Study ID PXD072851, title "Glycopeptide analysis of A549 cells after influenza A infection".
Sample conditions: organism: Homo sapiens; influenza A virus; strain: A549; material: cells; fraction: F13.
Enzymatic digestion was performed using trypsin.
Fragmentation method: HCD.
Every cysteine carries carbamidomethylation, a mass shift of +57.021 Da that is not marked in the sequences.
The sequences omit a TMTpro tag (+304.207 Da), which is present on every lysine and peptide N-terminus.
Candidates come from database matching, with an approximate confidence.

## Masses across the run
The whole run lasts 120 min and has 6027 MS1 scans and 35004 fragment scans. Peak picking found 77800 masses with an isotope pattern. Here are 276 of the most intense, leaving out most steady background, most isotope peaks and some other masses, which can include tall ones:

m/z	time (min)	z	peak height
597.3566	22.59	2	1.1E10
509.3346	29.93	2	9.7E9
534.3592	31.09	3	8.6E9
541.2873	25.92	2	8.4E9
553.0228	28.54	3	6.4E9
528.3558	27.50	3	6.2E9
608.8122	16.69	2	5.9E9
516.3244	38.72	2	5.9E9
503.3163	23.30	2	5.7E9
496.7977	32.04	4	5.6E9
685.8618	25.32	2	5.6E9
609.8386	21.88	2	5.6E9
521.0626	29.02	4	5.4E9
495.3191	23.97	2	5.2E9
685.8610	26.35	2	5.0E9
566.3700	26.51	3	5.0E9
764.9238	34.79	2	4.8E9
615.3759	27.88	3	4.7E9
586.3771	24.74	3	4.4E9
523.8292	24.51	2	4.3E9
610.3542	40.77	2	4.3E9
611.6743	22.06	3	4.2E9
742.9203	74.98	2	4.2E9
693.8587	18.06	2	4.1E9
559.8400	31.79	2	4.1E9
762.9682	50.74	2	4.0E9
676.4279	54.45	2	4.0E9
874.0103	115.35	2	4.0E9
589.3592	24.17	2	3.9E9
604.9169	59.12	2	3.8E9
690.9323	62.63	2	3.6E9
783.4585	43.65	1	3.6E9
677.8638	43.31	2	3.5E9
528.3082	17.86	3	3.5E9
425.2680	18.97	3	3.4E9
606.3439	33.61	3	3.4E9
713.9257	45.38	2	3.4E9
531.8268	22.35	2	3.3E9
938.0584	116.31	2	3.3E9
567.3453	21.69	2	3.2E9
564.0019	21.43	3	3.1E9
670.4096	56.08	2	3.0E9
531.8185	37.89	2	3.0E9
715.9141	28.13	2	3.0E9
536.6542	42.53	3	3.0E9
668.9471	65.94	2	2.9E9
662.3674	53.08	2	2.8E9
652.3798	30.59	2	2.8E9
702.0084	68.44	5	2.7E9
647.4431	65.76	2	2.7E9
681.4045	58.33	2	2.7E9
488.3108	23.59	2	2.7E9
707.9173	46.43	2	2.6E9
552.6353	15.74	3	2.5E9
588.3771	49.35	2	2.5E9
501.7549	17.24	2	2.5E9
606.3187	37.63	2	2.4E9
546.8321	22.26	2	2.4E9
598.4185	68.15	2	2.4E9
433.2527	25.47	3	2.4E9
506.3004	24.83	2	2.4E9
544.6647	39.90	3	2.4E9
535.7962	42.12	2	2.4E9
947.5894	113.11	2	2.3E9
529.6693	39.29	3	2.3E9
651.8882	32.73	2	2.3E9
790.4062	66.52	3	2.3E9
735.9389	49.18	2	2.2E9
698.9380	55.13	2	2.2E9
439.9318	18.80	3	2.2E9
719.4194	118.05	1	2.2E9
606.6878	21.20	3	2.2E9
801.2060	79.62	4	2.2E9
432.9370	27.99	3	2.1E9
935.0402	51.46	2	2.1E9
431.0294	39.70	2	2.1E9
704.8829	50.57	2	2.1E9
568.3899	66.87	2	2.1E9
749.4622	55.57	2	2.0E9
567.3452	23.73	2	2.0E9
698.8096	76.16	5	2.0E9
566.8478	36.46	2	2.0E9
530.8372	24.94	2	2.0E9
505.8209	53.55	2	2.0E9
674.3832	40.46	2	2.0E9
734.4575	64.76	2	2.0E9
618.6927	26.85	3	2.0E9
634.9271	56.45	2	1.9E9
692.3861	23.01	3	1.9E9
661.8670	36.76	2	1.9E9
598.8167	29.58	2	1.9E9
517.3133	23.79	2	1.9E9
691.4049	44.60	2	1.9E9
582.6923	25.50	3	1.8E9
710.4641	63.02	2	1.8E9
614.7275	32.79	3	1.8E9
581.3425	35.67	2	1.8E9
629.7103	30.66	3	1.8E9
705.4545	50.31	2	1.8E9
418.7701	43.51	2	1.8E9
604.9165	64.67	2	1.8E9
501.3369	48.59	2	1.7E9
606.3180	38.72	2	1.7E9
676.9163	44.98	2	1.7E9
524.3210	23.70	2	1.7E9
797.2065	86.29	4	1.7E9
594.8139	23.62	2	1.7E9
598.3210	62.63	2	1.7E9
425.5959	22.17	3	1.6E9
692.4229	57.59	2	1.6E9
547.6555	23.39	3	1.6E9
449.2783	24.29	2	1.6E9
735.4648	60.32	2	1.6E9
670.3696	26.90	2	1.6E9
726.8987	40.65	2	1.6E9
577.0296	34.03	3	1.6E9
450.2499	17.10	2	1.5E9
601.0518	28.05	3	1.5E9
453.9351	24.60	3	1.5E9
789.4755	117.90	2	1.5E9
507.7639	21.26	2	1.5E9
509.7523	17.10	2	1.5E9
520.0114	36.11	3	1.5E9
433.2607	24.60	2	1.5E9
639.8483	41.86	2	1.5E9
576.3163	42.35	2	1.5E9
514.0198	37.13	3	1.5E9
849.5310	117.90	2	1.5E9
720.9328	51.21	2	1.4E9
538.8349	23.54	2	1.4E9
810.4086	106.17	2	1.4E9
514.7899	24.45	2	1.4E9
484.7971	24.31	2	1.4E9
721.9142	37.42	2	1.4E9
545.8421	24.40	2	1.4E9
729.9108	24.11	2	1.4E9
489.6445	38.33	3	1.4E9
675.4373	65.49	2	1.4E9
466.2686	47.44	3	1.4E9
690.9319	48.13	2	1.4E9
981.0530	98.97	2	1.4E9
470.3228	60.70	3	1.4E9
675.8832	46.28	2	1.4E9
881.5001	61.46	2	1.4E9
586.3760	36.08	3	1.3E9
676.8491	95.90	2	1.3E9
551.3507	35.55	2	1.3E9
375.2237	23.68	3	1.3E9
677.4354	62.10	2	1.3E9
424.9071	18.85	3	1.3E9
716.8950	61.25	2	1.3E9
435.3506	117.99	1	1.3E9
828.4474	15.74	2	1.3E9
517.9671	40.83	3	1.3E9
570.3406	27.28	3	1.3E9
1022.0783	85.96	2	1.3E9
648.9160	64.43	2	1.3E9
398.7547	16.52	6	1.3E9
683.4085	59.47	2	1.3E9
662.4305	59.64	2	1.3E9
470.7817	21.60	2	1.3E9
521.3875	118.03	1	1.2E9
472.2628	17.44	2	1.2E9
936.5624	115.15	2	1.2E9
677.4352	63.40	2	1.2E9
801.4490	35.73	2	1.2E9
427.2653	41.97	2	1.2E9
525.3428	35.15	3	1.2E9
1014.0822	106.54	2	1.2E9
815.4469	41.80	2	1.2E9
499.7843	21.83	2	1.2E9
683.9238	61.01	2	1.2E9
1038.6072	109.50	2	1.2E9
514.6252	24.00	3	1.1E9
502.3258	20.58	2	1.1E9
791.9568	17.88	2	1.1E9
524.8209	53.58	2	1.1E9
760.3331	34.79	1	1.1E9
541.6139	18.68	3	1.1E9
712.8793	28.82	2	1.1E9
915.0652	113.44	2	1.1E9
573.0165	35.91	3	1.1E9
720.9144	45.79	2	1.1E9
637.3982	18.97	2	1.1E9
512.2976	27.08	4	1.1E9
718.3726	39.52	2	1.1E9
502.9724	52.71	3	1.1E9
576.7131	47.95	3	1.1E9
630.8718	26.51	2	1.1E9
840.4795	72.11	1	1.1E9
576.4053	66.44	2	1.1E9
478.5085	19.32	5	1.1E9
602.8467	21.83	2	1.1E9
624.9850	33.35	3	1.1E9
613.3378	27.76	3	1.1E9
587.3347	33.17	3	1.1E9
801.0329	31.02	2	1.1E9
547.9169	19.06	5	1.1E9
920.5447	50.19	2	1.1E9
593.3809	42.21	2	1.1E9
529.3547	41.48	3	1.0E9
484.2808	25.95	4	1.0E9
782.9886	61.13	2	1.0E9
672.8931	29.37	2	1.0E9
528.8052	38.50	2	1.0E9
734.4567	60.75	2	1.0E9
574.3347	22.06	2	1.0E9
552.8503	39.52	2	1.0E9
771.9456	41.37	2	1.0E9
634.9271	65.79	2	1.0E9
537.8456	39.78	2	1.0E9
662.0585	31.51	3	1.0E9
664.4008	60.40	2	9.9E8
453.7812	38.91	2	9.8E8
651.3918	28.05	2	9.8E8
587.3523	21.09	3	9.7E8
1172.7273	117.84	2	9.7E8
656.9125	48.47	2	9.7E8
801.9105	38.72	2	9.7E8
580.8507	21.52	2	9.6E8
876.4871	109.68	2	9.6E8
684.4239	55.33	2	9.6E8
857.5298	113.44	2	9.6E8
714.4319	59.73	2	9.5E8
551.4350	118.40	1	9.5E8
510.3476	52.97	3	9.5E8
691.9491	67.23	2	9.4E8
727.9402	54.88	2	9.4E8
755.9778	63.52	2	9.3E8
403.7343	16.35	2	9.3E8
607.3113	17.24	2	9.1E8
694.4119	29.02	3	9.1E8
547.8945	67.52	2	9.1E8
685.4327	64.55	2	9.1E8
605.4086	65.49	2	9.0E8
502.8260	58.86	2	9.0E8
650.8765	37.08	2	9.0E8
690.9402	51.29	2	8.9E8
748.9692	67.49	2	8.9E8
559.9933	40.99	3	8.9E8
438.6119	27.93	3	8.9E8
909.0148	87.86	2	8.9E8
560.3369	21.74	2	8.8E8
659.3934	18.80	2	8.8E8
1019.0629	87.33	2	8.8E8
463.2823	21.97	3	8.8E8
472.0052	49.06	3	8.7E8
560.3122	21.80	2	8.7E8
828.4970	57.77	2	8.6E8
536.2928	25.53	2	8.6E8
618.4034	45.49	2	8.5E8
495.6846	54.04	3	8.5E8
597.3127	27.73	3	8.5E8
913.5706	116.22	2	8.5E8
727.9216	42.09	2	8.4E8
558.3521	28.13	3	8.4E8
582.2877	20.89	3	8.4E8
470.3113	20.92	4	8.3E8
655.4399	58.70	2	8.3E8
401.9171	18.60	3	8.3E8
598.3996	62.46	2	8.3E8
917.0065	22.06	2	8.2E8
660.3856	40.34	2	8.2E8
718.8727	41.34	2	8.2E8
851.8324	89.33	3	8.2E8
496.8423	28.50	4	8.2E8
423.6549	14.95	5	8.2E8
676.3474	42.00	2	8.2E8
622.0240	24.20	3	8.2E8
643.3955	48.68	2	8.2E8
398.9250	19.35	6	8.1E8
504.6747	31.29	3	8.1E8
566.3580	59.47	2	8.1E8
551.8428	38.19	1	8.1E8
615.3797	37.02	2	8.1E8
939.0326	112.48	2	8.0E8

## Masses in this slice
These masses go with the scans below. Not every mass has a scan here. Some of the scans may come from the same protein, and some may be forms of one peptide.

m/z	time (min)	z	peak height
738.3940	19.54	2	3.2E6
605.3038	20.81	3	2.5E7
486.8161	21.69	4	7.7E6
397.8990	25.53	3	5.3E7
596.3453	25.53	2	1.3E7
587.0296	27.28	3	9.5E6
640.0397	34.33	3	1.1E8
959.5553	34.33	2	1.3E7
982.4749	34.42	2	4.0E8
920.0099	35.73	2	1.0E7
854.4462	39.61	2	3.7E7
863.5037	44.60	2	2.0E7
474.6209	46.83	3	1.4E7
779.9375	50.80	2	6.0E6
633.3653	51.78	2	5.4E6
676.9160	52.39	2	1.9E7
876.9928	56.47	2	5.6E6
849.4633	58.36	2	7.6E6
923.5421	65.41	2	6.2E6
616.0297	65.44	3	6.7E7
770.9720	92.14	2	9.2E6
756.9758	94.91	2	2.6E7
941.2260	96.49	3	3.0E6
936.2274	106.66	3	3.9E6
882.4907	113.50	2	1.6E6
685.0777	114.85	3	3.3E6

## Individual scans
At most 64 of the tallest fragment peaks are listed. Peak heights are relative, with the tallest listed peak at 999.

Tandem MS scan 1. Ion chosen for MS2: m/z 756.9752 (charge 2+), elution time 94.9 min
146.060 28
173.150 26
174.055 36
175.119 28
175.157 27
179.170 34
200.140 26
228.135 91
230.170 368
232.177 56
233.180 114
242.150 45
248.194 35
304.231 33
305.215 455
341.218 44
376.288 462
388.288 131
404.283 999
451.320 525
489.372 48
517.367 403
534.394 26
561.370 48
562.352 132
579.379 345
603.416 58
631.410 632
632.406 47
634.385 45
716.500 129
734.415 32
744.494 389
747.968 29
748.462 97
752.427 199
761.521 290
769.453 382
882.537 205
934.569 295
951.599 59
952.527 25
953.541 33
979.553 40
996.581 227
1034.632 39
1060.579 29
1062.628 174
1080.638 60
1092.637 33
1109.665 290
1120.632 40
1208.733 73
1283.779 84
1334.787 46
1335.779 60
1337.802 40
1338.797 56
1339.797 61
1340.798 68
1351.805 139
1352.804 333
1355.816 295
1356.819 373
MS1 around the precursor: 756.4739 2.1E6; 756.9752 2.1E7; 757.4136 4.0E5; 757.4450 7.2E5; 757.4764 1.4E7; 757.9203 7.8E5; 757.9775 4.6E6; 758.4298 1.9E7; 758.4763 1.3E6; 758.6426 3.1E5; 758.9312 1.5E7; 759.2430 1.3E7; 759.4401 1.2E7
Best hit: VLNLW(kyn)QK, probability 90%
Source protein: SR-related and CTD-associated factor 8 (SCAF8, Q9UPN6) (or a close relative)
Labelled peaks:
- 200.140: int(LN-28)
- 228.135: int(LN)
- 305.215: cleaved tag
- 341.218: int(LNL)
- 376.288: a1
- 404.283: b1
- 451.320: y1
- 489.372: a2
- 517.367: b2
- 561.370: y2-18
- 562.352: y2-17
- 579.379: y2
- 603.416: a3
- 631.410: b3
- 716.500: a4
- 744.494: b4
- 747.968: p-18^2+
- 748.462: p-17^2+
- 752.427: y3-17
- 769.453: y3
- 882.537: y4
- 934.569: b5
- 979.553: y5-17
- 996.581: y5
- 1034.632: a6
- 1062.628: b6
- 1092.637: y6-17
- 1109.665: y6

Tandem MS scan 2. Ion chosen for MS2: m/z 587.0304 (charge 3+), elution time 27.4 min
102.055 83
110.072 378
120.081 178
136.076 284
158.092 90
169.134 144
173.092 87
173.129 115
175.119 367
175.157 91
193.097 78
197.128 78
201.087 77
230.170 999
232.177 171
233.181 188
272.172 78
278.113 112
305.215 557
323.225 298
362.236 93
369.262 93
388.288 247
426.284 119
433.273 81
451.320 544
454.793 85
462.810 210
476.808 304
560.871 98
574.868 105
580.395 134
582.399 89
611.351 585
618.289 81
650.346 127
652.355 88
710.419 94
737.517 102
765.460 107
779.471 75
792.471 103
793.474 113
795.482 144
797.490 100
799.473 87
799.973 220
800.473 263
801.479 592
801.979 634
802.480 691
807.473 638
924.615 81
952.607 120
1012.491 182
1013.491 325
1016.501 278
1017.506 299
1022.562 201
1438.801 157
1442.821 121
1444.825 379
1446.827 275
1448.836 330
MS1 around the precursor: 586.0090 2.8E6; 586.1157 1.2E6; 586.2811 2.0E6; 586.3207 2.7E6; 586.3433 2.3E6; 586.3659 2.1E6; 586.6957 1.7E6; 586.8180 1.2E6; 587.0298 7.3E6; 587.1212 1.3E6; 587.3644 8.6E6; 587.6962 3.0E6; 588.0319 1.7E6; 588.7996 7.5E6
Best hit: KGGTPVCK, probability 99%
Source protein: Cell division cycle-associated protein 2 (CDCA2, Q69YH5)
Labelled peaks:
- 305.215: cleaved tag
- 369.262: b1^2+
- 426.284: b3^2+
- 451.320: y1
- 476.808: b4^2+
- 574.868: b6^2+
- 611.351: y2
- 710.419: y3
- 737.517: b1
- 807.473: y4
- 924.615: a4
- 952.607: b4
- 1022.562: y7

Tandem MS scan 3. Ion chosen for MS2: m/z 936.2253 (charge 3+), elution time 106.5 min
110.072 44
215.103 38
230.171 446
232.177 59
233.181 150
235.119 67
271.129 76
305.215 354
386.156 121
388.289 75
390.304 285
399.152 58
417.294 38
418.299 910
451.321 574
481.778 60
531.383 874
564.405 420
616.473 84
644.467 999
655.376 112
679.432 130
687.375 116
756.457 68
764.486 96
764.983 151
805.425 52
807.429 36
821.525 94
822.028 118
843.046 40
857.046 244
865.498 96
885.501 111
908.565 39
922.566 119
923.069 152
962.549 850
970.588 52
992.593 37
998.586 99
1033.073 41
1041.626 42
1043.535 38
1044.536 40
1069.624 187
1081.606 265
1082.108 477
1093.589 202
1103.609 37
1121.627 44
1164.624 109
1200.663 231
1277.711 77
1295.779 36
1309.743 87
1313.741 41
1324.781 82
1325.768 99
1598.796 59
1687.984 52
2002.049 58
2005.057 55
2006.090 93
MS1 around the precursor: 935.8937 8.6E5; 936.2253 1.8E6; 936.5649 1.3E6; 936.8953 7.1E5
Best hit: IILPPEKELAMPGEDLK as its M+1 isotope, probability 99%
Source protein: Elongation factor Tu, mitochondrial (TUFM, P49411)
Labelled peaks:
- 305.215: cleaved tag
- 390.304: a1
- 399.152: int(PGED)
- 418.299: b1
- 451.321: y1
- 481.778: y6^2+
- 531.383: b2
- 564.405: y2
- 616.473: a3
- 644.467: b3
- 679.432: y3
- 756.457: int(PPEK)
- 764.983: b8^2+
- 821.525: b9^2+
- 822.028: b9^2+ iso1
- 857.046: b10^2+
- 865.498: y5
- 885.501: int(PPEKE)
- 922.566: b11^2+
- 923.069: b11^2+ iso1
- 962.549: y6
- 998.586: int(PPEKEL)
- 1033.073: y13^2+
- 1081.606: y14^2+
- 1082.108: y14^2+ iso1
- 1093.589: y7
- 1121.627: b15^2+
- 1164.624: y8
- 1277.711: y9

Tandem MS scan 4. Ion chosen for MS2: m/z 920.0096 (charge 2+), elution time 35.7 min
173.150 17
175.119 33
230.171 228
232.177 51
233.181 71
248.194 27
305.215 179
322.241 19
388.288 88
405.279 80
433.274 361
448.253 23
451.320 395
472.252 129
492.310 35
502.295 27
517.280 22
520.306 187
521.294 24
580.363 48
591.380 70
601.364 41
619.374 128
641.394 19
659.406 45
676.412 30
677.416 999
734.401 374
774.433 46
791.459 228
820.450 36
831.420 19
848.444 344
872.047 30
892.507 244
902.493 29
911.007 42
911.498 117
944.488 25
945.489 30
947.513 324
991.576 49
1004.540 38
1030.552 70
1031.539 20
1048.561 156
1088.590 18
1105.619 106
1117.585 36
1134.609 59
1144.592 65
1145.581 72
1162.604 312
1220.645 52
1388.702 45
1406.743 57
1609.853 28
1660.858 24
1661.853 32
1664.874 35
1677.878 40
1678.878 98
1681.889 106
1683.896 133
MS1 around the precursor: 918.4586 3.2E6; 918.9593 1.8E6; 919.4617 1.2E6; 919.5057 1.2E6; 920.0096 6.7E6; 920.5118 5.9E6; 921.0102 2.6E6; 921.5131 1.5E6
Best hit: QSVDNVTNPEK, probability 99%
Source protein: SR-related and CTD-associated factor 8 (SCAF8, Q9UPN6)
Labelled peaks:
- 305.215: cleaved tag
- 405.279: a1
- 433.274: b1
- 451.320: y1
- 492.310: a2
- 502.295: b2-18
- 520.306: b2
- 580.363: y2
- 591.380: a3
- 601.364: b3-18
- 619.374: b3
- 659.406: y3-18
- 677.416: y3
- 734.401: b4
- 774.433: y4-17
- 791.459: y4
- 820.450: a5
- 831.420: b5-17
- 848.444: b5
- 892.507: y5
- 911.007: p-18^2+
- 911.498: p-17^2+
- 947.513: b6
- 991.576: y6
- 1030.552: b7-18
- 1031.539: b7-17
- 1048.561: b7
- 1088.590: y7-17
- 1105.619: y7
- 1134.609: a8
- 1144.592: b8-18
- 1145.581: b8-17
- 1162.604: b8
- 1220.645: y8
- 1388.702: b10
- 1406.743: y10

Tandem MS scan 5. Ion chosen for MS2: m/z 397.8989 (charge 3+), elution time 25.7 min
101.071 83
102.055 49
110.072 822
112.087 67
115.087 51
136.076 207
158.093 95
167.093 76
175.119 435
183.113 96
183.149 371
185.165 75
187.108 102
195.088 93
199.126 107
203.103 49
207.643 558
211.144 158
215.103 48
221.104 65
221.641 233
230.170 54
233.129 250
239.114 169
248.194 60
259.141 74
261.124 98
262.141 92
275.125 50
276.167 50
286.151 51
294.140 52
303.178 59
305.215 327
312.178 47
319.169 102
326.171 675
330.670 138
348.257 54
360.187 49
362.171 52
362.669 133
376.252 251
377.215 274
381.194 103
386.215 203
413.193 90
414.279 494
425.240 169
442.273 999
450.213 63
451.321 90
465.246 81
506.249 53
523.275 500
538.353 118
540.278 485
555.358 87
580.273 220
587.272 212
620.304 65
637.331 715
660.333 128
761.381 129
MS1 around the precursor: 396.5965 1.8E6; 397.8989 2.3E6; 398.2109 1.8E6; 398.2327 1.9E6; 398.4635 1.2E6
Best hit: HLPYTTR, probability 99%
Source protein: Transmembrane protein 177 (TMEM177, Q53S58)
Labelled peaks:
- 110.072: imm H
- 112.087: imm R-17
- 136.076: imm Y
- 158.093: y1-17
- 175.119: y1
- 183.149: int(LP-28)
- 203.103: int(TT)
- 211.144: int(LP)
- 221.641: b1^2+
- 233.129: int(PY-28)
- 259.141: y2-17
- 261.124: int(PY)
- 276.167: y2
- 305.215: cleaved tag
- 319.169: y5^2+
- 360.187: y3-17
- 362.171: int(PYT)
- 377.215: y3
- 414.279: a1
- 442.273: b1
- 540.278: y4
- 555.358: b2
- 620.304: y5-17
- 637.331: y5

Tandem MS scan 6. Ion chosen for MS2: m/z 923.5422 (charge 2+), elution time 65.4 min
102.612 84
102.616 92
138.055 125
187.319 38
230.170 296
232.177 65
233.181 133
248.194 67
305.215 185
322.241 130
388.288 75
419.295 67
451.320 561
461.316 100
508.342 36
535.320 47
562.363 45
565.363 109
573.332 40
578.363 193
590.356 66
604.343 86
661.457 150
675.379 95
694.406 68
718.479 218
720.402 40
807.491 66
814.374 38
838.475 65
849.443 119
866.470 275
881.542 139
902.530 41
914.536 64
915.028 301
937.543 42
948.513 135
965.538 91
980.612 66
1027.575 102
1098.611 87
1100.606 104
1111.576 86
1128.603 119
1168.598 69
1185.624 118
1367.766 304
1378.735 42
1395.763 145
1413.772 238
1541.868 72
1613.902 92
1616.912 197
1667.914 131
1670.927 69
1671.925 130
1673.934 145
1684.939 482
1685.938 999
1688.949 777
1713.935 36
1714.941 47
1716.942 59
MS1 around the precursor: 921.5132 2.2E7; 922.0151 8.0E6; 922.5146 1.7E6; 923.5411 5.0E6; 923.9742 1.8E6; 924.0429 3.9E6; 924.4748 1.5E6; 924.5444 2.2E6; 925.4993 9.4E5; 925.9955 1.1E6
Best hit: REFEVYGPIK, probability 99%
Source protein: U1 small nuclear ribonucleoprotein 70 kDa (SNRNP70, P08621)
Labelled peaks:
- 305.215: cleaved tag
- 451.320: y1
- 461.316: b1
- 562.363: a2
- 573.332: b2-17
- 590.356: b2
- 661.457: y3
- 718.479: y4
- 720.402: b3-17
- 838.475: a4
- 849.443: b4-17
- 866.470: b4
- 881.542: y5
- 914.536: p-18^2+
- 915.028: p-17^2+
- 937.543: a5
- 948.513: b5-17
- 965.538: b5
- 980.612: y6
- 1100.606: a6
- 1111.576: b6-17
- 1128.603: b6
- 1168.598: b7-17
- 1185.624: b7
- 1367.766: y9-18
- 1378.735: b9-17
- 1395.763: b9

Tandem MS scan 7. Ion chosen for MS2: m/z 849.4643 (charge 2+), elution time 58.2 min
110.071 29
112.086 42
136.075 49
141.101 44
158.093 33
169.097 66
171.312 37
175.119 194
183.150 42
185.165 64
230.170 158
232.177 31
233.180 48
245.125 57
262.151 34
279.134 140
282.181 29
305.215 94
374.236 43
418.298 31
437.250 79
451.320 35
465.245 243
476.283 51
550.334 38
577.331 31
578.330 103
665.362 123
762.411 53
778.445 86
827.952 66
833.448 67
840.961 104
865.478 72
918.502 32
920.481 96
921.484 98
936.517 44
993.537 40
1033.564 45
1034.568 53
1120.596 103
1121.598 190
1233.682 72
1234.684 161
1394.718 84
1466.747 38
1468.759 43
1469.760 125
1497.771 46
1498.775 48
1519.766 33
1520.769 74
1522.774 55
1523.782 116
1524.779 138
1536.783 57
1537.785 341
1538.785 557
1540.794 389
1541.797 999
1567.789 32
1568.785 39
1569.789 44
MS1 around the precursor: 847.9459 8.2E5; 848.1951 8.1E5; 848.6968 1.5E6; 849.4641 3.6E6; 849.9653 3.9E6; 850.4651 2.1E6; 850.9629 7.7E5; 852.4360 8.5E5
Best hit: CLSLSAGQTTLSR, probability 99%
Source protein: Mini-chromosome maintenance complex-binding protein (MCMBP, Q9BTE3)
Labelled peaks:
- 112.086: imm R-17
- 158.093: y1-17
- 175.119: y1
- 245.125: y2-17
- 262.151: y2
- 305.215: cleaved tag
- 437.250: a1
- 465.245: b1
- 476.283: y4
- 550.334: a2
- 577.331: y5
- 578.330: b2
- 665.362: b3
- 762.411: y7
- 778.445: b4
- 833.448: y8
- 865.478: b5
- 918.502: b6-18
- 920.481: y9
- 921.484: y9 iso1
- 936.517: b6
- 993.537: b7
- 1033.564: y10
- 1034.568: y10 iso1
- 1120.596: y11
- 1121.598: b8
- 1233.682: y12

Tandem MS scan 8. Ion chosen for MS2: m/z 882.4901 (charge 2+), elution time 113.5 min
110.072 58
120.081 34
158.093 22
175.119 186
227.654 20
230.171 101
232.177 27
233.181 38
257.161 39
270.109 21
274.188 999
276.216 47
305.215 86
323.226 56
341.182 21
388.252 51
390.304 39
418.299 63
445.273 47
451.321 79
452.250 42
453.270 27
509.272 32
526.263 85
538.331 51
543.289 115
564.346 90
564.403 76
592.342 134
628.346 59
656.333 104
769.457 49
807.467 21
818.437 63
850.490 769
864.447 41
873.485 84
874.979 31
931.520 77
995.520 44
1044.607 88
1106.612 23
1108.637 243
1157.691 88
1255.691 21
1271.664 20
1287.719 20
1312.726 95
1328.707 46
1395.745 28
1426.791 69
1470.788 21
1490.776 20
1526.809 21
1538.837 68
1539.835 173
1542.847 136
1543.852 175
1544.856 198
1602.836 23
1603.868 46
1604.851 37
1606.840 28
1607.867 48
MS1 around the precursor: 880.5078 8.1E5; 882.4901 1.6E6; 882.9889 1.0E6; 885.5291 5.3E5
Best hit: M(ox)GFPEIILPGDVR, probability 99%
Source protein: Dedicator of cytokinesis protein 5 (DOCK5, Q9H7D0)
Labelled peaks:
- 120.081: imm F
- 158.093: y1-17
- 175.119: y1
- 257.161: y2-17
- 270.109: int(PGD)
- 274.188: y2
- 305.215: cleaved tag
- 445.273: b2-64
- 452.250: b1
- 453.270: int(PEII)
- 509.272: b2
- 526.263: y5-17
- 543.289: y5
- 592.342: b3-64
- 769.457: y7
- 818.437: b5-64
- 850.490: p-64^2+
- 873.485: p-18^2+
- 931.520: b6-64
- 995.520: b6
- 1044.607: b7-64
- 1108.637: y10
- 1157.691: b8-64
- 1312.726: y12
- 1426.791: b11-64
- 1490.776: b11

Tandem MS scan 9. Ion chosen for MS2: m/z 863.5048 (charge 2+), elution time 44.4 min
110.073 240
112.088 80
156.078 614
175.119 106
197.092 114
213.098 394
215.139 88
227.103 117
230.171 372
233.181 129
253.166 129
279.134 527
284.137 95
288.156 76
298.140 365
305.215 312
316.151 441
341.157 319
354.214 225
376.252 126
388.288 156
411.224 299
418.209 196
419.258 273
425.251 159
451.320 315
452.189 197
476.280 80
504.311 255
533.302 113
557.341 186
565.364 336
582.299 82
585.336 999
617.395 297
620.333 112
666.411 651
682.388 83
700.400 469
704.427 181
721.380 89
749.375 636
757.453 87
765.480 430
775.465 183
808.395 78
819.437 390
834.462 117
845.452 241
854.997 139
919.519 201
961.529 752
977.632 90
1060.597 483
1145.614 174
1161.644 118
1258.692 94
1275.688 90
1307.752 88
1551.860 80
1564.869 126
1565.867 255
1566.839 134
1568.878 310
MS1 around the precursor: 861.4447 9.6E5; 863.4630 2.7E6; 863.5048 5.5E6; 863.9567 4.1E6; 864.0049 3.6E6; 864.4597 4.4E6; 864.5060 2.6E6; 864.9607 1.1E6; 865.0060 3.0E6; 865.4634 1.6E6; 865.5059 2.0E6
Best hit: NGGSEIVVTNK, probability 99%
Source protein: E3 ubiquitin-protein ligase NEDD4 (NEDD4, P46934)
Labelled peaks:
- 305.215: cleaved tag
- 419.258: b1
- 451.320: y1
- 476.280: b2
- 533.302: b3
- 565.364: y2
- 620.333: b4
- 666.411: y3
- 721.380: a5
- 749.375: b5
- 765.480: y4
- 854.997: p-17^2+
- 961.529: b7
- 977.632: y6
- 1060.597: b8
- 1161.644: b9
- 1275.688: b10
- 1307.752: y10

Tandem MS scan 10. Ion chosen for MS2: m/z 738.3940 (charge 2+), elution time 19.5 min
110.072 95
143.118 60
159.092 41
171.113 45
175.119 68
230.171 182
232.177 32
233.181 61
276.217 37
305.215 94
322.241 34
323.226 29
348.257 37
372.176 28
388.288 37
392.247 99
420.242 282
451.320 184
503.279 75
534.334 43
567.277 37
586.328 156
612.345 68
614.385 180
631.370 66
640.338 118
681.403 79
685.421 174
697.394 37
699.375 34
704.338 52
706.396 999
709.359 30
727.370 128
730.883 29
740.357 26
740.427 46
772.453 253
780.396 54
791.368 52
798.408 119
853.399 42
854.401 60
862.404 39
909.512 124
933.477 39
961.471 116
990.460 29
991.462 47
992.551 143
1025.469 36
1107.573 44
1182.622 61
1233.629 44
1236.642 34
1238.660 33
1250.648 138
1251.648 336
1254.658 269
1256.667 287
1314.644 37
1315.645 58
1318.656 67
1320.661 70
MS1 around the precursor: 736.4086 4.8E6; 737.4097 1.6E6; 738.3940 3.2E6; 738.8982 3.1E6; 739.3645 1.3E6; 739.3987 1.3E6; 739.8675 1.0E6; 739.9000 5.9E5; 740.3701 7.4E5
Best hit: DM(ox)HSAYK, probability 99%
Source protein: U1 small nuclear ribonucleoprotein 70 kDa (SNRNP70, P08621)
Labelled peaks:
- 110.072: imm H
- 305.215: cleaved tag
- 392.247: a1
- 420.242: b1
- 451.320: y1
- 503.279: b2-64
- 567.277: b2
- 614.385: y2
- 640.338: b3-64
- 685.421: y3
- 704.338: b3
- 706.396: p-64^2+
- 727.370: b4-64
- 772.453: y4
- 791.368: b4
- 798.408: b5-64
- 862.404: b5
- 909.512: y5
- 961.471: b6-64
- 992.551: y6-64
- 1025.469: b6

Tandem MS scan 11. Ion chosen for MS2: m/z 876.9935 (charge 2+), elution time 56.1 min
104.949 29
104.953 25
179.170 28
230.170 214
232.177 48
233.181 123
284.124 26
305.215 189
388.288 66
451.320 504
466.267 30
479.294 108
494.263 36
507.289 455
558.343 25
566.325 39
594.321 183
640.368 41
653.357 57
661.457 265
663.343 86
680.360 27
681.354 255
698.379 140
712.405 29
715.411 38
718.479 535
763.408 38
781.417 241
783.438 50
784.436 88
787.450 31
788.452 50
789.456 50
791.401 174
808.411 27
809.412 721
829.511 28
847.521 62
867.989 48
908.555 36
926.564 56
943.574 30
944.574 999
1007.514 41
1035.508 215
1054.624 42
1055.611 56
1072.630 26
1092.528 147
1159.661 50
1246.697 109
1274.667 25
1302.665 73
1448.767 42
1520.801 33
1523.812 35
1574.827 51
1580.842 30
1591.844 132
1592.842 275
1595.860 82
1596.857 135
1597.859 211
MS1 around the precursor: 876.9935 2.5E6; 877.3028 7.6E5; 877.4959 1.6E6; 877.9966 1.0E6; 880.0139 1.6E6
Best hit: not identified

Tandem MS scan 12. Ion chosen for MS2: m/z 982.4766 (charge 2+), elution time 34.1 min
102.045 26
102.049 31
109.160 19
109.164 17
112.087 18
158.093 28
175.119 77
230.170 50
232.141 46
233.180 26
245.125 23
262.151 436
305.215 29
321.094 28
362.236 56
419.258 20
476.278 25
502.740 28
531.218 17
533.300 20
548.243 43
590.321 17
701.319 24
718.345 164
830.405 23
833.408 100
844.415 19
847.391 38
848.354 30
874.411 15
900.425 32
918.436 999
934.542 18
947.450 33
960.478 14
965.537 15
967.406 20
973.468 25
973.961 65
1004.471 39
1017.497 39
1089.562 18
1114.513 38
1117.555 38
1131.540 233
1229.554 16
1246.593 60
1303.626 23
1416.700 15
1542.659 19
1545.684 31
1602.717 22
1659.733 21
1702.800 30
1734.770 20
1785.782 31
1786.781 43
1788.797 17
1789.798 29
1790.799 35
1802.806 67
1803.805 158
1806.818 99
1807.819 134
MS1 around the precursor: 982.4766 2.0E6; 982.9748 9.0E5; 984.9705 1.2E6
Best hit: GGGGGQDNGLEGLGNDSR, probability 99%
Source protein: U1 small nuclear ribonucleoprotein 70 kDa (SNRNP70, P08621)
Labelled peaks:
- 112.087: imm R-17
- 158.093: y1-17
- 175.119: y1
- 245.125: y2-17
- 262.151: y2
- 305.215: cleaved tag
- 362.236: b1
- 419.258: b2
- 476.278: b3
- 531.218: y5-17
- 533.300: b4
- 548.243: y5
- 590.321: b5
- 701.319: y7-17
- 718.345: y7
- 833.408: b7
- 847.391: y8
- 947.450: b8
- 960.478: y9
- 973.468: p-18^2+
- 973.961: p-17^2+
- 1004.471: b9
- 1017.497: y10
- 1089.562: a10
- 1114.513: y11-17
- 1117.555: b10
- 1131.540: y11
- 1246.593: b11
- 1303.626: b12
- 1416.700: b13
- 1545.684: y16
- 1602.717: y17
- 1702.800: b16

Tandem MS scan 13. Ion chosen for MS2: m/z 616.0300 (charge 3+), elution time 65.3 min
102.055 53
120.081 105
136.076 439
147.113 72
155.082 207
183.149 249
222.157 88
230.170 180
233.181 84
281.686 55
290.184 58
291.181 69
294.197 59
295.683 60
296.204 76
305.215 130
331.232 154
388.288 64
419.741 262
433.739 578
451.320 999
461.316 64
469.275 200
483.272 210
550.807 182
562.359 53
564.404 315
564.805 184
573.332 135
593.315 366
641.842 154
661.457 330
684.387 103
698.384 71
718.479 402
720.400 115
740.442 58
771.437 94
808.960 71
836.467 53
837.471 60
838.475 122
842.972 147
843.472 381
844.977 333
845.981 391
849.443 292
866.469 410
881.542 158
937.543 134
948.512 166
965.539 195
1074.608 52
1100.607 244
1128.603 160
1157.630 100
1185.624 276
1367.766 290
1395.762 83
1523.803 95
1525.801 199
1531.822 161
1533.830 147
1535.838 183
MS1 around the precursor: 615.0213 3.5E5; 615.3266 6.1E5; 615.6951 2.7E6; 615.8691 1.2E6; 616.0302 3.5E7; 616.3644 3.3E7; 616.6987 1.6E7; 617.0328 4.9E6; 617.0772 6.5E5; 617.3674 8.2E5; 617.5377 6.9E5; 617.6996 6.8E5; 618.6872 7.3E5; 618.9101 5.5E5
The same neutral mass as scan 6, at another charge and at about the same time. The peaks in common include scan 6's b5, b6, b7, b9, y1, y3, y4 and y5.
Best hit: REFEVYGPIK, probability 99%
Source protein: U1 small nuclear ribonucleoprotein 70 kDa (SNRNP70, P08621)
Labelled peaks:
- 102.055: imm E
- 120.081: imm F
- 136.076: imm Y
- 155.082: int(GP)
- 295.683: b2^2+
- 305.215: cleaved tag
- 331.232: y3^2+
- 433.739: b4^2+
- 451.320: y1
- 461.316: b1
- 483.272: b5^2+
- 562.359: a2
- 564.404: y2
- 564.805: b6^2+
- 573.332: b2-17
- 593.315: b7^2+
- 641.842: b8^2+
- 661.457: y3
- 684.387: y9-18^2+
- 698.384: b9^2+
- 718.479: y4
- 720.400: b3-17
- 838.475: a4
- 849.443: b4-17
- 866.469: b4
- 881.542: y5
- 937.543: a5
- 948.512: b5-17
- 965.539: b5
- 1100.607: a6
- 1128.603: b6
- 1157.630: a7
- 1185.624: b7
- 1367.766: y9-18
- 1395.762: b9

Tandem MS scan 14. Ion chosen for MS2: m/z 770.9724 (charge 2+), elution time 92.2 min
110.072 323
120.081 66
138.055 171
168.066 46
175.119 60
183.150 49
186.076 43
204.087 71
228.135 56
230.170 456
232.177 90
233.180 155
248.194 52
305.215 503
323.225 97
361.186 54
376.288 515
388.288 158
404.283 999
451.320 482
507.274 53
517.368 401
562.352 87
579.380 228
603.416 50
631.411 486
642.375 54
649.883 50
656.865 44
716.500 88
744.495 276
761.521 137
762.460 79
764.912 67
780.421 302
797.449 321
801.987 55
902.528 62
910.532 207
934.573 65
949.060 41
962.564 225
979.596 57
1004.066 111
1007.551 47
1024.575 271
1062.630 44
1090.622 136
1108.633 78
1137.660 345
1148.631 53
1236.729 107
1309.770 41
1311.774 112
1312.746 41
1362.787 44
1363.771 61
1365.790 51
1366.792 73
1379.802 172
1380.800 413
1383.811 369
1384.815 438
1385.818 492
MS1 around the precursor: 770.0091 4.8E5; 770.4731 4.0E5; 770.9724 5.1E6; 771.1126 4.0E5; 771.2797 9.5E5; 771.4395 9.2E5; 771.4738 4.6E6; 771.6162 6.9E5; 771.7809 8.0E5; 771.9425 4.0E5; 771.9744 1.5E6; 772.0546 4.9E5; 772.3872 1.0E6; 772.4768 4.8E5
Against scan 1, this peptide measures about 27.99 Da heavier. Recurring here: scan 1's b1, b2, b3, b4, y1 and y2. Shifted by that mass: that scan's b5 to 962.564, b6 to 1090.622, y3 to 797.449, y4 to 910.532, y5 to 1024.575.
Best hit: VLNLW(diox)QK, probability 90%
Source protein: SR-related and CTD-associated factor 8 (SCAF8, Q9UPN6) (or a close relative)
Labelled peaks:
- 228.135: int(LN)
- 305.215: cleaved tag
- 376.288: a1
- 404.283: b1
- 451.320: y1
- 517.368: b2
- 562.352: y2-17
- 579.380: y2
- 603.416: a3
- 631.411: b3
- 716.500: a4
- 744.495: b4
- 762.460: p-17^2+
- 780.421: y3-17
- 797.449: y3
- 910.532: y4
- 934.573: a5
- 962.564: b5
- 1007.551: y5-17
- 1024.575: y5
- 1062.630: a6
- 1090.622: b6
- 1137.660: y6

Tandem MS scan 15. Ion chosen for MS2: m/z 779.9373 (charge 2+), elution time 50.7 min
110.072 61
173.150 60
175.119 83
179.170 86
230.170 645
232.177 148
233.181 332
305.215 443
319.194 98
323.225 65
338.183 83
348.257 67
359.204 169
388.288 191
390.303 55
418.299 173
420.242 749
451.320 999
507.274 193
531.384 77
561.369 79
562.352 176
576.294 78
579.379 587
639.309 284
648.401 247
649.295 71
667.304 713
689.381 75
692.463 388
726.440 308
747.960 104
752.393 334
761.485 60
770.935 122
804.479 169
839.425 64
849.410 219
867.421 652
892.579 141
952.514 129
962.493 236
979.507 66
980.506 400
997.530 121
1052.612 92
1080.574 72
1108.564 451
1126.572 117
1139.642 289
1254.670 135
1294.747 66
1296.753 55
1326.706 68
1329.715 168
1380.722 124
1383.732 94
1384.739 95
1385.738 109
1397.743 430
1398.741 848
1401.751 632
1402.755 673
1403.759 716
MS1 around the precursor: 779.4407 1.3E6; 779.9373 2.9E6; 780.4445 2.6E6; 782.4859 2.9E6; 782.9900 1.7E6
Best hit: DSCISLQK, probability 90%
Source protein: Calcium-binding and coiled-coil domain-containing protein 2 (CALCOCO2, Q13137)
Labelled peaks:
- 305.215: cleaved tag
- 420.242: b1
- 451.320: y1
- 507.274: b2
- 561.369: y2-18
- 562.352: y2-17
- 579.379: y2
- 639.309: a3
- 649.295: b3-18
- 667.304: b3
- 692.463: y3
- 761.485: y4-18
- 770.935: p-18^2+
- 839.425: a5
- 849.410: b5-18
- 867.421: b5
- 892.579: y5
- 952.514: a6
- 962.493: b6-18
- 980.506: b6
- 1052.612: y6
- 1080.574: a7
- 1108.564: b7
- 1139.642: y7

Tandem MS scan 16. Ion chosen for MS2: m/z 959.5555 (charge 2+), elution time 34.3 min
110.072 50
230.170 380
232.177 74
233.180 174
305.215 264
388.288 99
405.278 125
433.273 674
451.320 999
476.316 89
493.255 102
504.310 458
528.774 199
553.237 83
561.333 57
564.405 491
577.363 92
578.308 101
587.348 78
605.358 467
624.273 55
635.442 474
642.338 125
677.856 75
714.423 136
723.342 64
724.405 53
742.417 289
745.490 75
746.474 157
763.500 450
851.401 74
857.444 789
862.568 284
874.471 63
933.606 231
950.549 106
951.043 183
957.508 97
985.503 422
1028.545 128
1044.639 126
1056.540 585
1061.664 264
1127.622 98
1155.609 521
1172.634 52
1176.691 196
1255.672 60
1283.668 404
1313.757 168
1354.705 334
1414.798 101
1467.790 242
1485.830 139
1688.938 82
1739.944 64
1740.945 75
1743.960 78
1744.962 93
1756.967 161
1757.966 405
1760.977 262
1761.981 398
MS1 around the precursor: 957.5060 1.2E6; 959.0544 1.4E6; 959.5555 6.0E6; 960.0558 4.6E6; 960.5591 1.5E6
Best hit: QATHDQAVQALK, probability 99%
Source protein: Beta-2-syntrophin (SNTB2, Q13425)
Labelled peaks:
- 110.072: imm H
- 305.215: cleaved tag
- 405.278: a1
- 433.273: b1
- 451.320: y1
- 476.316: a2
- 493.255: b6^2+
- 504.310: b2
- 528.774: b7^2+
- 564.405: y2
- 577.363: a3
- 578.308: b8^2+
- 587.348: b3-18
- 605.358: b3
- 635.442: y3
- 642.338: b9^2+
- 677.856: b10^2+
- 714.423: a4
- 724.405: b4-18
- 742.417: b4
- 745.490: y4-18
- 746.474: y4-17
- 763.500: y4
- 857.444: b5
- 862.568: y5
- 933.606: y6
- 950.549: p-18^2+
- 951.043: p-17^2+
- 957.508: a6
- 985.503: b6
- 1028.545: a7
- 1044.639: y7-17
- 1056.540: b7
- 1061.664: y7
- 1155.609: b8
- 1176.691: y8
- 1255.672: a9
- 1283.668: b9
- 1313.757: y9
- 1354.705: b10
- 1414.798: y10
- 1467.790: b11
- 1485.830: y11

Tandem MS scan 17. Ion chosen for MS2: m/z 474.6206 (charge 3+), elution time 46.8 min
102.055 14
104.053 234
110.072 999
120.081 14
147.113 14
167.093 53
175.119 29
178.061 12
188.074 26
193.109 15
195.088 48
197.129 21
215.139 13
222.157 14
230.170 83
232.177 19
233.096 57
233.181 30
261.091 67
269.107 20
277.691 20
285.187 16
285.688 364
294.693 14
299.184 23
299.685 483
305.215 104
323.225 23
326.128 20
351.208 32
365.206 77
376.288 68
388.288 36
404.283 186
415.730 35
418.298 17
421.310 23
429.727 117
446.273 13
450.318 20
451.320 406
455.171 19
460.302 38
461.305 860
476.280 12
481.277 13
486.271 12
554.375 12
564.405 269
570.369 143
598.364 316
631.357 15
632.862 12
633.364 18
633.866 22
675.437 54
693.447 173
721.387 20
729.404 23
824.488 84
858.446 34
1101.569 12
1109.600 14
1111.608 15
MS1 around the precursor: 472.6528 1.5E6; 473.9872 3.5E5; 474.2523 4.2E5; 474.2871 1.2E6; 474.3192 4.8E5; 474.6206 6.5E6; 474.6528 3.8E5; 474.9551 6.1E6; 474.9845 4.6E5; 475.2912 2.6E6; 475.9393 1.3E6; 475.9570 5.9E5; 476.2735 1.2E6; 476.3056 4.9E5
Best hit: VGHMELK, probability 99%
Source protein: Dedicator of cytokinesis protein 5 (DOCK5, Q9H7D0)
Labelled peaks:
- 102.055: imm E
- 104.053: imm M
- 110.072: imm H
- 167.093: int(GH-28)
- 195.088: int(GH)
- 233.096: int(ME-28)
- 261.091: int(ME)
- 269.107: int(HM)
- 299.685: b3^2+
- 305.215: cleaved tag
- 326.128: int(GHM)
- 365.206: b4^2+
- 376.288: a1
- 404.283: b1
- 429.727: b5^2+
- 451.320: y1
- 455.171: int(GHME)
- 461.305: b2
- 481.277: y5^2+
- 486.271: b6^2+
- 564.405: y2
- 570.369: a3
- 598.364: b3
- 675.437: y3-18
- 693.447: y3
- 729.404: b4
- 824.488: y4
- 858.446: b5

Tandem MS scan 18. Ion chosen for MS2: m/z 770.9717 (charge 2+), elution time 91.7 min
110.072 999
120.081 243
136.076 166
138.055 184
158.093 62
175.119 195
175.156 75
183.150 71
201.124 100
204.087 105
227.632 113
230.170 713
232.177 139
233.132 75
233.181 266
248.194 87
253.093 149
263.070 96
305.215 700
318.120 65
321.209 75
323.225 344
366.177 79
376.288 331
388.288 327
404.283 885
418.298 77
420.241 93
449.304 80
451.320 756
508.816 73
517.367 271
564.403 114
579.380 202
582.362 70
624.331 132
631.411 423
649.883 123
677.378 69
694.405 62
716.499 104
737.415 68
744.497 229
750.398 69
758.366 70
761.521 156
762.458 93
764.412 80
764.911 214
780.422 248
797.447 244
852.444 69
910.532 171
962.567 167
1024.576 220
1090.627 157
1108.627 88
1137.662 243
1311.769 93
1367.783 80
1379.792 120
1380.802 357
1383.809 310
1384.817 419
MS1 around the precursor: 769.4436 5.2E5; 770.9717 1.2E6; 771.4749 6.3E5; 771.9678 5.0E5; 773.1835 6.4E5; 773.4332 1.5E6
Same precursor as scan 14. Recurring here: that scan's b5, b6, y1, y2, y3, y4, y5 and y6.
Best hit: VLNLW(diox)QK, probability 90%
Source protein: SR-related and CTD-associated factor 8 (SCAF8, Q9UPN6) (or a close relative)
Labelled peaks:
- 305.215: cleaved tag
- 376.288: a1
- 404.283: b1
- 451.320: y1
- 517.367: b2
- 579.380: y2
- 631.411: b3
- 716.499: a4
- 744.497: b4
- 762.458: p-17^2+
- 780.422: y3-17
- 797.447: y3
- 910.532: y4
- 962.567: b5
- 1024.576: y5
- 1090.627: b6
- 1137.662: y6

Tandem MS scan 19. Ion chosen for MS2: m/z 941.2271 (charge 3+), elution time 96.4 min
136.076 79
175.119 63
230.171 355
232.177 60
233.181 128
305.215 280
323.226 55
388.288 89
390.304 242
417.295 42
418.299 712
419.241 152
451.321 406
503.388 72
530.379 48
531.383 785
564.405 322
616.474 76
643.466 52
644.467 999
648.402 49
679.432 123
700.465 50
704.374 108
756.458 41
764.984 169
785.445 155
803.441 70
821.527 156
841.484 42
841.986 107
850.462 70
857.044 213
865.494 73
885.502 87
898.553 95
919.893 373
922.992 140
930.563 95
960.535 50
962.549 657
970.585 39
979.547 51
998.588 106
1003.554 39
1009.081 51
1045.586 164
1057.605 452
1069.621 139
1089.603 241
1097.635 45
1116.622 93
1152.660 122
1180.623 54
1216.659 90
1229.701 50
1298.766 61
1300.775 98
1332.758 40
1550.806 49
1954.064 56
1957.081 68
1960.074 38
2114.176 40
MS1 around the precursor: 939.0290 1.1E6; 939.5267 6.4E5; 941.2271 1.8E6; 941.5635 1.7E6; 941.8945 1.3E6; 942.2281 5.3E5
Best hit: IILPPEKELAM(ox)PGEDLK, probability 99%
Source protein: Elongation factor Tu, mitochondrial (TUFM, P49411)
Labelled peaks:
- 305.215: cleaved tag
- 390.304: a1
- 418.299: b1
- 451.321: y1
- 503.388: a2
- 531.383: b2
- 564.405: y2
- 616.474: a3
- 644.467: b3
- 679.432: y3
- 700.465: b7^2+
- 756.458: int(PPEK)
- 764.984: b8^2+
- 821.527: b9^2+
- 857.044: b10^2+
- 865.494: y5
- 885.502: int(PPEKE)
- 919.893: p-64^3+
- 930.563: b11^2+
- 962.549: y6
- 970.585: b12-17^2+
- 998.588: b13-18^2+
- 1045.586: y7-64
- 1057.605: y14-64^2+
- 1089.603: y14^2+
- 1116.622: y8-64
- 1180.623: y8
- 1229.701: y9-64

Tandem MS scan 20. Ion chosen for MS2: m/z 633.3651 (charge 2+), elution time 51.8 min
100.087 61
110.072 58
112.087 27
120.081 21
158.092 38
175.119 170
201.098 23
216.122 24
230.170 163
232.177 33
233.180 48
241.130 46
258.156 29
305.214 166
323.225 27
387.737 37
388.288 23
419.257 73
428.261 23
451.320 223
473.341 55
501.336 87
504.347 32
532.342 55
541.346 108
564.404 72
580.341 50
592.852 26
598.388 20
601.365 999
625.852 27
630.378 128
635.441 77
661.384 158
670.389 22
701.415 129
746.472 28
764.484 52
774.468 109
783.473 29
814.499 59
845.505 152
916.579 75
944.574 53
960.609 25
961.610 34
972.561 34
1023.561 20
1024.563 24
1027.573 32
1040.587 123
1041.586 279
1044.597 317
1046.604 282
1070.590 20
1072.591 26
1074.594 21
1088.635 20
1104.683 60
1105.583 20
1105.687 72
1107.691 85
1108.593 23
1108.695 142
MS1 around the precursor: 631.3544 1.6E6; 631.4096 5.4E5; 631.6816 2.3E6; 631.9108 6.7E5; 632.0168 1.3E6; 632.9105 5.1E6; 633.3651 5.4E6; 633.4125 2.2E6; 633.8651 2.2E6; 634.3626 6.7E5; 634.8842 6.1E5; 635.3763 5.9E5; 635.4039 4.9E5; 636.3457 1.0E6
Best hit: NIELAVM(ox)R, probability 90%
Source protein: Proteasome subunit alpha type-7 (PSMA7, O14818)
Labelled peaks:
- 112.087: imm R-17
- 158.092: y1-17
- 175.119: y1
- 258.156: y2-64
- 305.214: cleaved tag
- 419.257: b1
- 428.261: y4-64
- 504.347: a2
- 532.342: b2
- 541.346: y5-64
- 601.365: p-64^2+
- 661.384: b3
- 670.389: y6-64
- 746.472: a4
- 774.468: b4
- 783.473: y7-64
- 845.505: b5
- 916.579: a6
- 944.574: b6

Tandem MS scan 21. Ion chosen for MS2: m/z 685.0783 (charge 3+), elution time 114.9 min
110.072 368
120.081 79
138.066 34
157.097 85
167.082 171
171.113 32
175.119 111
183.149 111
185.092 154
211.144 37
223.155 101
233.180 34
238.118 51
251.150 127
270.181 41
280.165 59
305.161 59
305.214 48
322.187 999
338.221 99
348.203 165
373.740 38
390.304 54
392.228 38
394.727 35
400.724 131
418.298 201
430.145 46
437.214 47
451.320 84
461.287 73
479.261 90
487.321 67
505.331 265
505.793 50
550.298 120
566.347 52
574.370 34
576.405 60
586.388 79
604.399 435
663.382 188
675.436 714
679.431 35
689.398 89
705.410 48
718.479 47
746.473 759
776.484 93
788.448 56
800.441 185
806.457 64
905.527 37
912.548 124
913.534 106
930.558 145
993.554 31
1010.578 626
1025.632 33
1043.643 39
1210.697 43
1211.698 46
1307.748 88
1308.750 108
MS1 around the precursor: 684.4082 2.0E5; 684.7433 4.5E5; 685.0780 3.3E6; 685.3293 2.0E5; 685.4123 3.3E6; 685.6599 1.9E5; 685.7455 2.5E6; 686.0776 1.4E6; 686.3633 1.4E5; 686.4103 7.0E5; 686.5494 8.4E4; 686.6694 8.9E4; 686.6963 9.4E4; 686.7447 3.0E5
Best hit: LSVAAPSIPLHILDFR, probability 99%
Source protein: Adhesion G protein-coupled receptor F4 (ADGRF4, Q8IZF3)
Labelled peaks:
- 110.072: imm H
- 120.081: imm F
- 157.097: int(PS-28)
- 167.082: int(PS-18)
- 171.113: int(VA)
- 175.119: y1
- 183.149: int(IP-28)
- 185.092: int(PS)
- 211.144: int(IP)
- 223.155: int(LH-28)
- 251.150: int(LH)
- 305.161: y2-17
- 305.214: cleaved tag
- 322.187: y2
- 348.203: int(PLH)
- 390.304: a1
- 400.724: y6^2+
- 418.298: b1
- 437.214: y3
- 461.287: int(IPLH)
- 479.261: int(HILD)
- 487.321: b2-18
- 505.331: b2
- 505.793: y8^2+
- 550.298: y4
- 574.370: int(PLHIL)
- 576.405: a3
- 586.388: b3-18
- 604.399: b3
- 663.382: y5
- 675.436: b4
- 689.398: int(PLHILD)
- 718.479: a5
- 746.473: b5
- 800.441: y6
- 912.548: b7-18
- 913.534: y7
- 930.558: b7
- 993.554: y8-17
- 1010.578: y8
- 1025.632: b8-18
- 1043.643: b8
- 1210.697: y10
- 1211.698: y10 iso1
- 1307.748: y11
- 1308.750: y11 iso1

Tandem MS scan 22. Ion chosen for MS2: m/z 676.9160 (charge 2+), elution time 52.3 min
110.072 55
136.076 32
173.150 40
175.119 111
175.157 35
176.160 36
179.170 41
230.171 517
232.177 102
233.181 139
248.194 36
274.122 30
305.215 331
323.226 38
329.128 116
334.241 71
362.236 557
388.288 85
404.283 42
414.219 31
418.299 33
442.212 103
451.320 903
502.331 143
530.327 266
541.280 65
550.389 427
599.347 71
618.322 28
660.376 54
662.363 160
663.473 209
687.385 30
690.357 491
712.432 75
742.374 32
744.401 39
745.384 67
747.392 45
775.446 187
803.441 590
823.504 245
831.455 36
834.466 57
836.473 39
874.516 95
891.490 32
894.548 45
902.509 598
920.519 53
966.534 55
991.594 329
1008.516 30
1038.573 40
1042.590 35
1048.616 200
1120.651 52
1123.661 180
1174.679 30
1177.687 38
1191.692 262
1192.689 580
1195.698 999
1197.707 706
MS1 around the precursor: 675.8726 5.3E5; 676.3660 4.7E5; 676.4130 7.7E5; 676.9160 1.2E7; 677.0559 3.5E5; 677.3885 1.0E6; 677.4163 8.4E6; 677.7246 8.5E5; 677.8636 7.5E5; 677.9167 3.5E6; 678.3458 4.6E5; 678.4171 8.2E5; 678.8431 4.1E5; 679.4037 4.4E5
Best hit: GPACLVK, probability 99%
Source protein: Mini-chromosome maintenance complex-binding protein (MCMBP, Q9BTE3)
Labelled peaks:
- 274.122: int(CL)
- 305.215: cleaved tag
- 329.128: int(PAC)
- 334.241: a1
- 362.236: b1
- 442.212: int(PACL)
- 451.320: y1
- 502.331: a3
- 530.327: b3
- 541.280: int(PACLV)
- 550.389: y2
- 662.363: a4
- 663.473: y3
- 690.357: b4
- 775.446: a5
- 803.441: b5
- 823.504: y4
- 874.516: a6
- 894.548: y5
- 902.509: b6
- 991.594: y6

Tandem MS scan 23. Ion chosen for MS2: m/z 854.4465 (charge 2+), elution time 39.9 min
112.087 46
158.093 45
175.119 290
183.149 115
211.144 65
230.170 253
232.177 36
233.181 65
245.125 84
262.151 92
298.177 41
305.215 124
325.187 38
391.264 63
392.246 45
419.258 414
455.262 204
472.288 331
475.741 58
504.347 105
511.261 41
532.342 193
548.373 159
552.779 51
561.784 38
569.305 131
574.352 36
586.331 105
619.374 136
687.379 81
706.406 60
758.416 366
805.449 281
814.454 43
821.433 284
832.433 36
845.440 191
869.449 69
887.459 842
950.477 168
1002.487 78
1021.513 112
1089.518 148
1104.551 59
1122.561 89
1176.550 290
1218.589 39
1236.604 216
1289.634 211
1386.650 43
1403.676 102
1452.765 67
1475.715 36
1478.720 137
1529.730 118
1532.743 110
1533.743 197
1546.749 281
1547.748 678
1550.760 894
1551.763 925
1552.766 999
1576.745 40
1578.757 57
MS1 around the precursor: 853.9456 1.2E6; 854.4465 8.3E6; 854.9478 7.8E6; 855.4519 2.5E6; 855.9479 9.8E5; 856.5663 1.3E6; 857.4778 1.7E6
Best hit: NLSSDEATNPISR, probability 99%
Source protein: FMR1-interacting protein NUFIP2 (NUFIP2, Q7Z417)
Labelled peaks:
- 112.087: imm R-17
- 158.093: y1-17
- 175.119: y1
- 183.149: int(PI-28)
- 211.144: int(PI)
- 245.125: y2-17
- 262.151: y2
- 298.177: int(PIS)
- 305.215: cleaved tag
- 325.187: int(NPI)
- 391.264: a1
- 419.258: b1
- 455.262: y4-17
- 472.288: y4
- 504.347: a2
- 532.342: b2
- 569.305: y5-17
- 586.331: y5
- 619.374: b3
- 687.379: y6
- 706.406: b4
- 758.416: y7
- 821.433: b5
- 845.440: p-18^2+
- 869.449: y8-18
- 887.459: y8
- 950.477: b6
- 1002.487: y9
- 1021.513: b7
- 1089.518: y10
- 1104.551: b8-18
- 1122.561: b8
- 1176.550: y11
- 1218.589: b9-18
- 1236.604: b9
- 1289.634: y12

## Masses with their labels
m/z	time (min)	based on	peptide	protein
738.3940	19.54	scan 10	DM(ox)HSAYK	SNRNP70
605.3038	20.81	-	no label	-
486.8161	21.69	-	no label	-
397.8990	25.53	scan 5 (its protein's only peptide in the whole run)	HLPYTTR	TMEM177 (rests on one peptide)
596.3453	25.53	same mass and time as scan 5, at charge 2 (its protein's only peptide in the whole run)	HLPYTTR	TMEM177 (rests on one peptide)
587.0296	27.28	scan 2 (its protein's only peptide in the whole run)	KGGTPVCK	CDCA2 (rests on one peptide)
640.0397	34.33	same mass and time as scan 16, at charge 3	QATHDQAVQALK	SNTB2
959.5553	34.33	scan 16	QATHDQAVQALK	SNTB2
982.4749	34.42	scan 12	GGGGGQDNGLEGLGNDSR	SNRNP70
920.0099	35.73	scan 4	QSVDNVTNPEK	SCAF8
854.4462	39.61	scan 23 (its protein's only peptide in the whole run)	NLSSDEATNPISR	NUFIP2 (rests on one peptide)
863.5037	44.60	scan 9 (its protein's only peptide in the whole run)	NGGSEIVVTNK	NEDD4 (rests on one peptide)
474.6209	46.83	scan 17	VGHMELK	DOCK5
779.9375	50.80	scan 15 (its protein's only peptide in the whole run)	DSCISLQK	CALCOCO2 (rests on one peptide)
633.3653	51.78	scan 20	NIELAVM(ox)R	PSMA7
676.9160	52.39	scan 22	GPACLVK	MCMBP
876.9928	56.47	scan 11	no label	-
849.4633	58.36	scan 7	CLSLSAGQTTLSR	MCMBP
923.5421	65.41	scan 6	REFEVYGPIK	SNRNP70
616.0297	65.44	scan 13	REFEVYGPIK	SNRNP70
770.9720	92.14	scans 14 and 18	VLNLW(diox)QK	SCAF8 (or a close relative)
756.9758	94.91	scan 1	VLNLW(kyn)QK	SCAF8 (or a close relative)
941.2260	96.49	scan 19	IILPPEKELAM(ox)PGEDLK	TUFM
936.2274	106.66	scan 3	IILPPEKELAMPGEDLK as its M+1 isotope	TUFM
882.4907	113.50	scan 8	M(ox)GFPEIILPGDVR	DOCK5
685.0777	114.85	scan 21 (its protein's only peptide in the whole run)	LSVAAPSIPLHILDFR	ADGRF4 (rests on one peptide)

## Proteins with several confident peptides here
- Scans 1, 4, 14 and 18: 2 peptides of SR-related and CTD-associated factor 8 (SCAF8, Q9UPN6). These scans cover residues 113-119 and 989-999 of its 1271 residues. 1 of the peptides could also come from a close relative.
- Scans 6, 10, 12 and 13: 3 peptides of U1 small nuclear ribonucleoprotein 70 kDa (SNRNP70, P08621). These scans cover residues 121-130, 156-162 and 394-411 of its 437 residues.
- Scans 7 and 22: 2 peptides of Mini-chromosome maintenance complex-binding protein (MCMBP, Q9BTE3). These scans cover residues 236-242 and 602-614 of its 642 residues.
- Scans 8 and 17: 2 peptides of Dedicator of cytokinesis protein 5 (DOCK5, Q9H7D0). These scans cover residues 303-309 and 431-443 of its 1870 residues.